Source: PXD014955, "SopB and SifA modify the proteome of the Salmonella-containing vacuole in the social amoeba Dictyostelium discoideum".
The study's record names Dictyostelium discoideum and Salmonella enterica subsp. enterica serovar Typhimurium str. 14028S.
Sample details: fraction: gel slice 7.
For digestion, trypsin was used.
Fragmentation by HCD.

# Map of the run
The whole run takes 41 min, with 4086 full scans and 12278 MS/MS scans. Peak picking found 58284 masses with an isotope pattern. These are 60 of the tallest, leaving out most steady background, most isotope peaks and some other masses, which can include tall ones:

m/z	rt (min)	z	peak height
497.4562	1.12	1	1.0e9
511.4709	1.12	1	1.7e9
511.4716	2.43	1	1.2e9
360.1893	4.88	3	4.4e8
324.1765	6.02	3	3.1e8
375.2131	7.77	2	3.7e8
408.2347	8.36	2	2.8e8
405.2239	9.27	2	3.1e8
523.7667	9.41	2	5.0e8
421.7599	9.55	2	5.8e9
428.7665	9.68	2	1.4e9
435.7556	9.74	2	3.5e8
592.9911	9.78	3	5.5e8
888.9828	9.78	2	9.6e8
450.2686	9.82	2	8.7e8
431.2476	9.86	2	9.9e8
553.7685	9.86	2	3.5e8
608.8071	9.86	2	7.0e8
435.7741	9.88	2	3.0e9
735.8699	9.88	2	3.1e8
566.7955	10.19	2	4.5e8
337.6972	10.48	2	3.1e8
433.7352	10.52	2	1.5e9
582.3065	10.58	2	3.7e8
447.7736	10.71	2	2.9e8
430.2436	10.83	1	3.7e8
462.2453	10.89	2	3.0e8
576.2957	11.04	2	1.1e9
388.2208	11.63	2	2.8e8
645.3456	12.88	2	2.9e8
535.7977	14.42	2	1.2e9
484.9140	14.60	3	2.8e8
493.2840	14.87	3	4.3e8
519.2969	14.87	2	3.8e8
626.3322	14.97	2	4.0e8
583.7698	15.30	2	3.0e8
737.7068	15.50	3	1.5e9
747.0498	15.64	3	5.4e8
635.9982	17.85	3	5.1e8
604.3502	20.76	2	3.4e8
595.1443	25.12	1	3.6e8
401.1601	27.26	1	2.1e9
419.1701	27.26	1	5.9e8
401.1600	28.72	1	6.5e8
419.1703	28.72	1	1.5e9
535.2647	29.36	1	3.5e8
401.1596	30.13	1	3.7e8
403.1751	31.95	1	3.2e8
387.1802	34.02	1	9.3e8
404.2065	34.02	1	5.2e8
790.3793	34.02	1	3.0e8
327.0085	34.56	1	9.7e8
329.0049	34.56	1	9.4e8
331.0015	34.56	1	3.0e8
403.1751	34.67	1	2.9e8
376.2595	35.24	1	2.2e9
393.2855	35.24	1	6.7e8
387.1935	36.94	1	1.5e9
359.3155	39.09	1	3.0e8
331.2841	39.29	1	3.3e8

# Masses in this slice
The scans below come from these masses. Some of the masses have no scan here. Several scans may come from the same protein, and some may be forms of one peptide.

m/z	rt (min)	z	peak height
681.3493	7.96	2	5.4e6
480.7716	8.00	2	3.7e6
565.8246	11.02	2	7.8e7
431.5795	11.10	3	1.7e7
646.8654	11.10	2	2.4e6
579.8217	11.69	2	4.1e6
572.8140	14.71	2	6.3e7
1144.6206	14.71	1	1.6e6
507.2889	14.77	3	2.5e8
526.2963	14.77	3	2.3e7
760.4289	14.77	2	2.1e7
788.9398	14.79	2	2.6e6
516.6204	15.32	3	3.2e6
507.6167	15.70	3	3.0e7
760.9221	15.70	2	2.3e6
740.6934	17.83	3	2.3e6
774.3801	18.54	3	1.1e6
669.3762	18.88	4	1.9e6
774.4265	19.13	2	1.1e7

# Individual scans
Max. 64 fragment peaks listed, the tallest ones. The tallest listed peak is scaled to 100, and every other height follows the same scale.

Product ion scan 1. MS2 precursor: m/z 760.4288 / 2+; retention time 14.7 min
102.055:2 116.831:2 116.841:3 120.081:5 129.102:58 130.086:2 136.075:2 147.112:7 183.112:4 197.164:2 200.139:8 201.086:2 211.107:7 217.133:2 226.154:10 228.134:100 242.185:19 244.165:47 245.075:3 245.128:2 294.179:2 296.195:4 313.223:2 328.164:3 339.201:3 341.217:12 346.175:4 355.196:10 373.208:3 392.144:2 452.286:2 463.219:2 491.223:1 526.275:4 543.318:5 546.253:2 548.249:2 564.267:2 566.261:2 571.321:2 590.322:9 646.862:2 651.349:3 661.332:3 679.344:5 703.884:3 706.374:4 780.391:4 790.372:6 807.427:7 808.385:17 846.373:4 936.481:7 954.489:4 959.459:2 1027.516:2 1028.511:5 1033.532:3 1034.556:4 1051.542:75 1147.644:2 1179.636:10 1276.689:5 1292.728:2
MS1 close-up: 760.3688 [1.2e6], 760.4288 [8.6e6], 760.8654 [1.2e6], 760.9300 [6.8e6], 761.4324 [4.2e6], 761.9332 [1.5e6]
Top hit: LNIKPFTYGLEPK, probability 0.99
From: Large ribosomal subunit protein uL10 (rplp0, P22685)
Peak labels: b2 (228.134), y9 (1051.542), y1-H2O (129.102), y2 (244.165), IK internal (242.185), b3 (341.217), y2-H2O (226.154), y3-H2O (355.196), y10 (1179.636), y10++ (590.322), a2 (200.139), y1 (147.112), b2-NH3 (211.107), y7 (807.427), y8-H2O (936.481), PFTYGL internal (679.344), b11 (1276.689), immonium F (120.081), PFT internal (346.175), b9 (1034.556), y6 (706.374), y8 (954.489), y9++ (526.275), y9-H2O (1033.532), PFT-H2O internal (328.164), y12++ (703.884), y3 (373.208), y11 (1292.728), PF internal (245.128), PFTYG internal (566.261), YGLE internal (463.219), b4-NH3 (452.286), a3 (313.223), immonium E (102.055), immonium Y (136.075), PF-CO internal (217.133), y11++ (646.862), y1-NH3 (130.086), b10 (1147.644)

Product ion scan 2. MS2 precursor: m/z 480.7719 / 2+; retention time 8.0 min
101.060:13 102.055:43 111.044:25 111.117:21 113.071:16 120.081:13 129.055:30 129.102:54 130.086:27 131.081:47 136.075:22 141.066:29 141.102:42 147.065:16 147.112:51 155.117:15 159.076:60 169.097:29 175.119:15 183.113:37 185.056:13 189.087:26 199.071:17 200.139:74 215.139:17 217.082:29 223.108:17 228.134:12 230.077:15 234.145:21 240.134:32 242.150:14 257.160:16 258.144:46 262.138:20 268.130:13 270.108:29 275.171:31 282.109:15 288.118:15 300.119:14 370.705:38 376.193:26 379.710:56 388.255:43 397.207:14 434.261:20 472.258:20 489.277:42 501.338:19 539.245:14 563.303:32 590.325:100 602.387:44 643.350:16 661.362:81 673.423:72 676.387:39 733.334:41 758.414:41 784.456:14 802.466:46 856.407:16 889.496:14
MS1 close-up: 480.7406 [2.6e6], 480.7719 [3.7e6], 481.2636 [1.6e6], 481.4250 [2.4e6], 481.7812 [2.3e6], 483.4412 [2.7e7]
Top hit: ASEATLLQK, probability 0.99
From: Large ribosomal subunit protein uL10 (rplp0, P22685)
Peak labels: y6 (673.423), b2 (159.076), y1-H2O (129.102), y1 (147.112), a2 (131.081), y7 (802.466), y2-NH3 (258.144), y5 (602.387), y3 (388.255), immonium E (102.055), y2 (275.171), b3-H2O (270.108), b2-H2O (141.066), y1-NH3 (130.086), parent-NH3++ (472.258), y4 (501.338), y2-H2O (257.160), b3 (288.118), y8 (889.496), y7-H2O (784.456)

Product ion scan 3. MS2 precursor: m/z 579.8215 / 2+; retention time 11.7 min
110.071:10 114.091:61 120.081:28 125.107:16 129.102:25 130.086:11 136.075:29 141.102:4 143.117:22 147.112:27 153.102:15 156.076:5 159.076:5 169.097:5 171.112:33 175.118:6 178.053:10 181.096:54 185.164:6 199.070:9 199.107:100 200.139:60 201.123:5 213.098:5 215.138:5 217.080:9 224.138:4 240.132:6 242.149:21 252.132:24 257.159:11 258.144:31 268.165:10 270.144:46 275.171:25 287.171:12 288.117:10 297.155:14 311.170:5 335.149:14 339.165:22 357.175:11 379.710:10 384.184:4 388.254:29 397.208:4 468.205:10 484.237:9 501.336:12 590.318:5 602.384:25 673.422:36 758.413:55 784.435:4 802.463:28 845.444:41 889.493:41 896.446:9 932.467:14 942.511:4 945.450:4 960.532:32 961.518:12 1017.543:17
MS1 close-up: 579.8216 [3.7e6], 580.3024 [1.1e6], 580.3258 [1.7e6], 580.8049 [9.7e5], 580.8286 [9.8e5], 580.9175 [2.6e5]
Relative to scan 2, the neutral mass is about 198.10 Da heavier. Shared peaks include scan 2's y1, y2, y3, y4, y5, y6, y7 and y8. Moved by the same mass: scan 2's b2 to 357.175 (b4 here).
Top hit: (ac)-VGASEATLLQK, probability 0.85; else something else, probability 0.15
From: Large ribosomal subunit protein uL10 (rplp0, P22685)
Peak labels: b2 (199.107), a1 (114.091), b2-H2O (181.096), b3 (270.144), y8 (889.493), y6 (673.422), a2 (171.112), y9 (960.532), y2-NH3 (258.144), y3 (388.254), y7 (802.463), y1 (147.112), y2 (275.171), y5 (602.384), y1-H2O (129.102), b3-H2O (252.132), b4-H2O (339.165), a3 (242.149), y4 (501.336), y2-H2O (257.159), b4 (357.175), y1-NH3 (130.086), b5-H2O (468.205), ASE internal (288.117), SE internal (217.080), SE-H2O internal (199.070), AS internal (159.076), TL internal (215.138)

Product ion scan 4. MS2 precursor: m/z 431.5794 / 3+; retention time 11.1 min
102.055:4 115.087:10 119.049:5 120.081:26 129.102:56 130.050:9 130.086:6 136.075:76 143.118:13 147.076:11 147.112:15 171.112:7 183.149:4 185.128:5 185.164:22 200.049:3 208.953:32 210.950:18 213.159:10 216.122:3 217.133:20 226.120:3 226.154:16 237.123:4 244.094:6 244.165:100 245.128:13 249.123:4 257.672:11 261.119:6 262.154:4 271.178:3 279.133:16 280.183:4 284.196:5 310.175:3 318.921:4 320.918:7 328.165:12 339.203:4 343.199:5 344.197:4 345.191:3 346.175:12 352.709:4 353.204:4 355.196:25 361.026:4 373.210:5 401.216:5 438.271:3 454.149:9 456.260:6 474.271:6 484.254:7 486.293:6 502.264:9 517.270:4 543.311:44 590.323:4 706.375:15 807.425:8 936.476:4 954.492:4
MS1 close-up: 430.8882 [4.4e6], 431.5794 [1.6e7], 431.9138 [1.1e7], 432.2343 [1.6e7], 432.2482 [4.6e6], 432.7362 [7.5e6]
Against scan 1, the neutral mass is about 227.13 Da lighter. Shared peaks include scan 1's y1, y2, y3, y6, y8 and y10++.
Top hit: IKPFTYGLEPK, probability 0.99
From: Large ribosomal subunit protein uL10 (rplp0, P22685)
Peak labels: y2 (244.165), immonium Y (136.075), y1-H2O (129.102), y5 (543.311), immonium F (120.081), y3-H2O (355.196), PF-CO internal (217.133), y2-H2O (226.154), y6 (706.375), y1 (147.112), GL-CO internal (143.118), PF internal (245.128), PFT-H2O internal (328.165), PFT internal (346.175), GL internal (171.112), KPFT internal (474.271), y4 (486.293), y1-NH3 (130.086), y3 (373.210), y10++ (590.323), FT internal (249.123), immonium E (102.055), y8-H2O (936.476), y8 (954.492), y9-H2O++ (517.270)

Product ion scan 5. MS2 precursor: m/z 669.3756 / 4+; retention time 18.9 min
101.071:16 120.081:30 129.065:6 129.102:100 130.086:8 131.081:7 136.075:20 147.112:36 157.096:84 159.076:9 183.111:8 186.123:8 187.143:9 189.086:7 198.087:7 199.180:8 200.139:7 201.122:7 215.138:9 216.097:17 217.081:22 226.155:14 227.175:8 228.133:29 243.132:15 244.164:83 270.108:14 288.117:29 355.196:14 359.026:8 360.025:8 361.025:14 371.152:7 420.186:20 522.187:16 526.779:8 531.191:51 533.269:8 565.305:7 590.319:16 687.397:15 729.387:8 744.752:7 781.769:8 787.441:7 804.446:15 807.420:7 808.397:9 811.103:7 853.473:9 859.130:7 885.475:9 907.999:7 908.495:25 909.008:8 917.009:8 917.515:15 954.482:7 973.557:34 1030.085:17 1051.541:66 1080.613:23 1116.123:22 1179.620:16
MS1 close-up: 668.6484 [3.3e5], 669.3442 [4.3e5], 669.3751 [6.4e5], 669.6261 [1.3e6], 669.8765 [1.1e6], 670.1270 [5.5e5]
Relative to scan 1, the neutral mass is about 1154.63 Da heavier. Shared peaks include scan 1's y1, y2, y7, y8, y9, y10 and y10++.
Top hit: VGASEATLLQK(cam)LNIKPFTYGLEPK, probability 0.65; else something else, probability 0.35
From: Large ribosomal subunit protein uL10 (rplp0, P22685), if the peptide is right
Peak labels: a2 (129.102), b2 (157.096), y2 (244.164), y9 (1051.541), y1 (147.112), y16++ (973.557), immonium F (120.081), b3 (228.133), ASE internal (288.117), y15-NH3++ (908.495), y18++ (1080.613), SE internal (217.081), y19++ (1116.123), immonium Y (136.075), GAS internal (216.097), y17++ (1030.085), y10 (1179.620), immonium Q (101.071), y10++ (590.319), LE internal (243.132), y15++ isotope (917.515), y2-H2O (226.155), y3-H2O (355.196), ASE-H2O internal (270.108), AS internal (159.076), TL-CO internal (187.143), TL internal (215.138), y15++ (917.009), LL-CO internal (199.180), LL internal (227.175), b8 (729.387), y1-NH3 (130.086), y20+++ (787.441), AS-CO internal (131.081), GAS-H2O internal (198.087), y23+++ (859.130), SE-CO internal (189.086), y8 (954.482), y7 (807.420), b22+++ (811.103), a3 (200.139), y15-H2O++ (907.999), GA internal (129.065)

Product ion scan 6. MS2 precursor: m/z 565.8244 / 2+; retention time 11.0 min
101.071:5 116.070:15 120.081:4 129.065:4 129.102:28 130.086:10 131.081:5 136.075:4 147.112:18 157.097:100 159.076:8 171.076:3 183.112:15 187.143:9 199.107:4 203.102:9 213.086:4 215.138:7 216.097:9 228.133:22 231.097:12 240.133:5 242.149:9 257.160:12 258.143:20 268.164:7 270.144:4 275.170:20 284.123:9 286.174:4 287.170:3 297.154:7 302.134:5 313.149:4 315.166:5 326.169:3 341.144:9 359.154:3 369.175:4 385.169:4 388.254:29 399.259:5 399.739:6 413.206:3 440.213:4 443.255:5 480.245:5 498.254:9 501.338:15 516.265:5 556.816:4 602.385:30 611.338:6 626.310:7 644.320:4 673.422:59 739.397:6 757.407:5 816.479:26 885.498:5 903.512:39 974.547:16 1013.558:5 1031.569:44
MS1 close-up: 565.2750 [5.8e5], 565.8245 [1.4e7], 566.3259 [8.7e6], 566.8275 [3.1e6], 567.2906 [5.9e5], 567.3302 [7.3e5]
Compared with scan 3, the neutral mass is about 27.99 Da lighter. Shared peaks include scan 3's y1, y2, y3, y4, y5 and y6.
Top hit: VGASE(me)ATLLQK, probability 0.90
From: Large ribosomal subunit protein uL10 (rplp0, P22685)
Peak labels: b2 (157.097), y6 (673.422), y10 (1031.569), y8 (903.512), y5 (602.385), y3 (388.254), a2 (129.102), y7 (816.479), b3 (228.133), y2 (275.170), y2-NH3 (258.143), y1 (147.112), y9 (974.547), y4 (501.338), y2-H2O (257.160), SE(me) internal (231.097), y1-NH3 (130.086), SE(me)-CO internal (203.102), TL-CO internal (187.143), LQ internal (242.149), GAS internal (216.097), ASE(me)-H2O internal (284.123), AS internal (159.076), ATL-H2O internal (268.164), b4-H2O (297.154), TL internal (215.138), y7-H2O++ (399.739), immonium Q (101.071), ASE(me) internal (302.134), y8-H2O (885.498), y10-H2O (1013.558), b4 (315.166), y8-H2O++ (443.255), AS-CO internal (131.081), ATLL internal (399.259), GA internal (129.065), SE(me)-H2O internal (213.086), parent-H2O++ (556.816), b5-H2O (440.213), ATL internal (286.174), GASE(me) internal (359.154), a4 (287.170)

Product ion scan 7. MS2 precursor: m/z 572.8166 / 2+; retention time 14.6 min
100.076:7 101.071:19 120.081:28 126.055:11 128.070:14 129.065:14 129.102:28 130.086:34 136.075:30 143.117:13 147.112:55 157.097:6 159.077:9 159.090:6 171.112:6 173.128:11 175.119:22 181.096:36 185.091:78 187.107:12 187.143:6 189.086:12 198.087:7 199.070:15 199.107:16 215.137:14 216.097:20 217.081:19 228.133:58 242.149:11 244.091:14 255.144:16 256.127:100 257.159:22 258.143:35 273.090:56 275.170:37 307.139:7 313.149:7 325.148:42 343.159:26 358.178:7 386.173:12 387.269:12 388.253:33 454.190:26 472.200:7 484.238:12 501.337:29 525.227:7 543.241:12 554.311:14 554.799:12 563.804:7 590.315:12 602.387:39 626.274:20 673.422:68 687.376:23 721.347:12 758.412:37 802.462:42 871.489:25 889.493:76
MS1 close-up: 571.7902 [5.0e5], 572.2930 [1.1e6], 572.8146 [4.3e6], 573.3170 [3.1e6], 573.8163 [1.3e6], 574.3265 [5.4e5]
Relative to scan 6, the neutral mass is about 13.98 Da heavier. Recurring here: scan 6's y1, y2, y3, y4, y5 and y6.
Top hit: (fo)-VGASEATLLQK, probability 0.90
From: Large ribosomal subunit protein uL10 (rplp0, P22685)
Peak labels: b3 (256.127), b2 (185.091), y8 (889.493), y6 (673.422), a3 (228.133), y1 (147.112), b4-H2O (325.148), y7 (802.462), y5 (602.387), y2 (275.170), y2-NH3 (258.143), y1-NH3 (130.086), y3 (388.253), y4 (501.337), y1-H2O (129.102), b4 (343.159), b5-H2O (454.190), y8-H2O (871.489), y2-H2O (257.159), GAS internal (216.097), b7-H2O (626.274), immonium Q (101.071), SE internal (217.081), SE-H2O internal (199.070), b1 (128.070), GA internal (129.065), TL internal (215.137), SE-CO internal (189.086), b6 (543.241), LQ internal (242.149), AS internal (159.077), a1 (100.076), parent-H2O++ (563.804), b6-H2O (525.227), GAS-H2O internal (198.087), b5 (472.200), TL-CO internal (187.143), a2 (157.097)

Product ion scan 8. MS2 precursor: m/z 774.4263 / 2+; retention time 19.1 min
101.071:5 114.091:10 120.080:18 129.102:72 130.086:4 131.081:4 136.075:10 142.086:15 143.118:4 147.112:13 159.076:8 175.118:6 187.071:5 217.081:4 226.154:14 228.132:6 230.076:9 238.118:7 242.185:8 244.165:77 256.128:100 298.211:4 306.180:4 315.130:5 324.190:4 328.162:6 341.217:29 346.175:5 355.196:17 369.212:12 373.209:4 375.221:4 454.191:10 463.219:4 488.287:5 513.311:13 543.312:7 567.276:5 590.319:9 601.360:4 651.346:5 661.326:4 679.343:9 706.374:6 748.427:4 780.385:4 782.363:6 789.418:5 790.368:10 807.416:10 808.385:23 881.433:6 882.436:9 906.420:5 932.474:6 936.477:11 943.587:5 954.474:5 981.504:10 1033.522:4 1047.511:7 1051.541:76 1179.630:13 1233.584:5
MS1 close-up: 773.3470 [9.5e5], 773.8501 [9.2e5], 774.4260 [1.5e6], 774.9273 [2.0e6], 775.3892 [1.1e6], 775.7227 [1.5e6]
Compared with scan 1, the neutral mass is about 27.99 Da heavier. Shared peaks include scan 1's y1, y2, y3, y6, y7, y9, y10 and y10++. Moved by the same mass: scan 1's b2 to 256.128, b3 to 369.212.
Top hit: (fo)-LNIKPFTYGLEPK, probability 0.90
From: Large ribosomal subunit protein uL10 (rplp0, P22685)
Peak labels: b2 (256.128), y2 (244.165), y9 (1051.541), y1-H2O (129.102), a3 (341.217), immonium F (120.080), y3-H2O (355.196), b1 (142.086), y2-H2O (226.154), y1 (147.112), y10 (1179.630), b3 (369.212), y8-H2O (936.477), a1 (114.091), y7 (807.416), immonium Y (136.075), y10++ (590.319), PFTYGL internal (679.343), IK internal (242.185), y5 (543.312), b2-H2O (238.118), PFT-H2O internal (328.162), y6 (706.374), a2 (228.132), y7-H2O (789.418), PFT internal (346.175), y3 (373.209), y1-NH3 (130.086), y9-H2O (1033.522), YGLE internal (463.219)

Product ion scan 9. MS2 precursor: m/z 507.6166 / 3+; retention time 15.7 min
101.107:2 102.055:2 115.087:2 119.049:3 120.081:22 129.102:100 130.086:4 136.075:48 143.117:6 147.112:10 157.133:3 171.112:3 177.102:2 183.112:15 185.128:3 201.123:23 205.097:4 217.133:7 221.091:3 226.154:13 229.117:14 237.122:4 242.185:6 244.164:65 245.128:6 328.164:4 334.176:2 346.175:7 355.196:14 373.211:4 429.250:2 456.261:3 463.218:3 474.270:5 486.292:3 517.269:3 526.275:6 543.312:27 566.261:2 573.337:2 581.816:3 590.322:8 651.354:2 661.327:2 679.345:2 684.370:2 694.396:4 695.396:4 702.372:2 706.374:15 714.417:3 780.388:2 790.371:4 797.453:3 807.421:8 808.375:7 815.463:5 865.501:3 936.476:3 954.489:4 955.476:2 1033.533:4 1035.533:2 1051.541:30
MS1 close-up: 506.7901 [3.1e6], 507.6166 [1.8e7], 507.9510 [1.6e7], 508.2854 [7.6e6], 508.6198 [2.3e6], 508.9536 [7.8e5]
Relative to scan 1, the neutral mass is about 0.98 Da heavier. The peaks in common include scan 1's y2, y3, y6, y7, y8, y9, y9++ and y10++. Moved by the same mass: scan 1's b2 to 229.117.
Top hit: LN(deam)IKPFTYGLEPK, probability 0.98
From: Large ribosomal subunit protein uL10 (rplp0, P22685)
Peak labels: y1-H2O (129.102), y2 (244.164), immonium Y (136.075), y9 (1051.541), y5 (543.312), a2 (201.123), immonium F (120.081), y6 (706.374), b2 (229.117), y3-H2O (355.196), y2-H2O (226.154), y1 (147.112), y7 (807.421), y10++ (590.322), PFT internal (346.175), PF-CO internal (217.133), y9++ (526.275), GL-CO internal (143.117), PF internal (245.128), IK internal (242.185), b7 (815.463), KPFT internal (474.270), y1-NH3 (130.086), y9-H2O (1033.533), PFT-H2O internal (328.164), y8 (954.489), y3 (373.211), y4 (486.292), b6 (714.417), b7-H2O (797.453), GL internal (171.112), y9-H2O++ (517.269), YGLE internal (463.218), y8-H2O (936.476), YG internal (221.091), PFTYGL internal (679.345), YGL internal (334.176), immonium K (101.107), immonium E (102.055), PFTYG internal (566.261)

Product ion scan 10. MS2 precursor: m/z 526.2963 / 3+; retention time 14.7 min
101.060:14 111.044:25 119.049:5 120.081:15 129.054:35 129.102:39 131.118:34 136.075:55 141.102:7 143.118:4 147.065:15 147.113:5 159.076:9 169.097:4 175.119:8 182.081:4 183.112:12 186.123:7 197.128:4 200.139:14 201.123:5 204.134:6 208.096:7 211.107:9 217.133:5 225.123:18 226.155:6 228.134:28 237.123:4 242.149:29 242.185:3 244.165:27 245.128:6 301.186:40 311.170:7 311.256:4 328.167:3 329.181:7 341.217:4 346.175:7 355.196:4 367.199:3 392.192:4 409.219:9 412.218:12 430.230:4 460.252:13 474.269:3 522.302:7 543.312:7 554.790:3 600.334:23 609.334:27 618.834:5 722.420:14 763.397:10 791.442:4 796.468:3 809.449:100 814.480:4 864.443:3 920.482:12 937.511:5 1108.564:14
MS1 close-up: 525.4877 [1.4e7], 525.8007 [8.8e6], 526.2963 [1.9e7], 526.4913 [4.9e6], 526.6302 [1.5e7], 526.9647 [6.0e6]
Relative to scan 1, this peptide measures about 57.02 Da heavier. Shared peaks include scan 1's b2, b3, y1 and y2. Moved by the same mass, divided by the ion's charge: that scan's y3 to 430.230, y6 to 763.397, y7 to 864.443, y9 to 1108.564, y9++ to 554.790.
Top hit: LNIKPFTYGLE(cam)PK, probability 0.75; else something else, probability 0.25
From: Large ribosomal subunit protein uL10 (rplp0, P22685), if the peptide is right
Peak labels: immonium Y (136.075), y1-H2O (129.102), b2 (228.134), y2 (244.165), y5 (600.334), immonium F (120.081), a2 (200.139), y9 (1108.564), y3-H2O (412.218), y6 (763.397), b2-NH3 (211.107), y4 (543.312), PFT internal (346.175), b4-H2O++ (226.155), y1 (147.113), y10++ (618.834), b3 (341.217), y3 (430.230), b7 (814.480), KPFT internal (474.269), y7 (864.443), y9++ (554.790), b7-H2O (796.468), PFT-H2O internal (328.167)

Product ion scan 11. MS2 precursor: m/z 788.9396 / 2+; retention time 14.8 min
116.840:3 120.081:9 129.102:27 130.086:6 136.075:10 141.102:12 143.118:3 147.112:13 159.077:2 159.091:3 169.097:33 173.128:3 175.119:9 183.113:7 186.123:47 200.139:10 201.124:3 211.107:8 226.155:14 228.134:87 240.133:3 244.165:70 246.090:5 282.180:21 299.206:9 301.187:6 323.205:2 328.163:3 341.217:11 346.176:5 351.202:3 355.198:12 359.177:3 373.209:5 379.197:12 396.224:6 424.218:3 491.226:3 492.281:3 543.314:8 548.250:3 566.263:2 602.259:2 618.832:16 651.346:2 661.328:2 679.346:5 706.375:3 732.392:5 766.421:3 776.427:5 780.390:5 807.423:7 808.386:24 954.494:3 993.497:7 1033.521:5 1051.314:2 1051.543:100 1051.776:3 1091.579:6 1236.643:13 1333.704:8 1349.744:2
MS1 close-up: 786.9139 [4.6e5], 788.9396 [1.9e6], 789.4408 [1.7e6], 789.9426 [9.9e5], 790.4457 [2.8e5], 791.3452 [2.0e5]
Compared with scan 1, this peptide measures about 57.02 Da heavier. Shared peaks include scan 1's b3, y1, y2, y3, y6, y7, y8 and y9. Shifted by that mass, divided by the ion's charge: scan 1's b9 to 1091.579, b11 to 1333.704, y10++ to 618.832, y11 to 1349.744, y12++ to 732.392.
Top hit: LNIK(cam)PFTYGLEPK, probability 0.90
From: Large ribosomal subunit protein uL10 (rplp0, P22685)
Peak labels: y9 (1051.543), b2 (228.134), y2 (244.165), y1-H2O (129.102), y10++ (618.832), y2-H2O (226.155), y1 (147.112), y3-H2O (355.198), b3 (341.217), a2 (200.139), immonium Y (136.075), IK(cam) internal (299.206), immonium F (120.081), b11 (1333.704), b2-NH3 (211.107), y5 (543.314), y7 (807.423), b9 (1091.579), y1-NH3 (130.086), PFTYGL internal (679.346), y3 (373.209), PFT internal (346.176), y12++ (732.392), PFT-H2O internal (328.163), y8 (954.494), y6 (706.375), b3-H2O (323.205), y11 (1349.744), PFTYG internal (566.263)

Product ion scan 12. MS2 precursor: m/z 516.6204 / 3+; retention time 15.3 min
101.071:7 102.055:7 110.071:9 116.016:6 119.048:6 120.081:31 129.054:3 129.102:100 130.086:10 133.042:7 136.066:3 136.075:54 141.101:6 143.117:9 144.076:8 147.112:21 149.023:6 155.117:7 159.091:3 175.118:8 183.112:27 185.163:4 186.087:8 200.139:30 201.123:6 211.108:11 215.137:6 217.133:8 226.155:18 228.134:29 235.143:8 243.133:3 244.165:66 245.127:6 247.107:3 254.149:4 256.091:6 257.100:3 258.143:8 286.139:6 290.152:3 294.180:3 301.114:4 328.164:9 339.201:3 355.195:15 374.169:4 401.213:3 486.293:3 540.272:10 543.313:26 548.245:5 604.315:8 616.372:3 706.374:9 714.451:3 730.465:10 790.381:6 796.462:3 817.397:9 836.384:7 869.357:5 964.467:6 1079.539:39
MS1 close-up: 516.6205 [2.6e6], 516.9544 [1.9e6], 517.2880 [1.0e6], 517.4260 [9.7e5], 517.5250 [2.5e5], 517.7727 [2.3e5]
Same neutral mass as scan 8, at another charge, but 4 min earlier. A modification may sit on another residue here, which would move the fragments between the two sites. Shared peaks include scan 8's y1, y2, y5 and y6.
Top hit: LNIKPFT(fo)YGLEPK, probability 0.90
From: Large ribosomal subunit protein uL10 (rplp0, P22685)
Peak labels: y1-H2O (129.102), y2 (244.165), immonium Y (136.075), y9 (1079.539), immonium F (120.081), a2 (200.139), b2 (228.134), y5 (543.313), y1 (147.112), b4-H2O++ (226.155), y3-H2O (355.195), b2-NH3 (211.108), y1-NH3 (130.086), y9++ (540.272), y6 (706.374), y10++ (604.315), PF-CO internal (217.133), immonium E (102.055), LE-CO internal (215.137), PF internal (245.127), y8-H2O (964.467), PFT(fo) internal (374.169), LE internal (243.133), y4 (486.293)

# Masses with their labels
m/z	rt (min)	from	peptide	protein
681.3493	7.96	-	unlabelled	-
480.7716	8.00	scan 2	ASEATLLQK	rplp0
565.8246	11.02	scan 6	VGASE(me)ATLLQK	rplp0
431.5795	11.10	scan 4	IKPFTYGLEPK	rplp0
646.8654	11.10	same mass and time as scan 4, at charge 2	IKPFTYGLEPK	rplp0
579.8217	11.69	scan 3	(ac)-VGASEATLLQK	rplp0
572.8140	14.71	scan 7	(fo)-VGASEATLLQK	rplp0
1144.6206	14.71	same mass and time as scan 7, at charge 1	(fo)-VGASEATLLQK	rplp0
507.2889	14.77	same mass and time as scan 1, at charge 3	LNIKPFTYGLEPK	rplp0
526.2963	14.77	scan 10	LNIKPFTYGLE(cam)PK (uncertain)	rplp0, if the peptide is right
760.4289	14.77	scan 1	LNIKPFTYGLEPK	rplp0
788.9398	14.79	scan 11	LNIK(cam)PFTYGLEPK	rplp0
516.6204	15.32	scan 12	LNIKPFT(fo)YGLEPK	rplp0
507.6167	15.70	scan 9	LN(deam)IKPFTYGLEPK	rplp0
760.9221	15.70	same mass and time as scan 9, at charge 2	LN(deam)IKPFTYGLEPK	rplp0
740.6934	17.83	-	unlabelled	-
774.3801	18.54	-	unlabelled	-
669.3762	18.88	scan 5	VGASEATLLQK(cam)LNIKPFTYGLEPK (uncertain)	rplp0, if the peptide is right
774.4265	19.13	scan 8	(fo)-LNIKPFTYGLEPK	rplp0

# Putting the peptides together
- Scans 1, 2, 3, 4, 6, 7, 8, 9, 11 and 12: 4 peptides of Large ribosomal subunit protein uL10 (rplp0, P22685). These scans cover residues 166-189 of its 305 residues. Scans 5 and 10 may belong here too.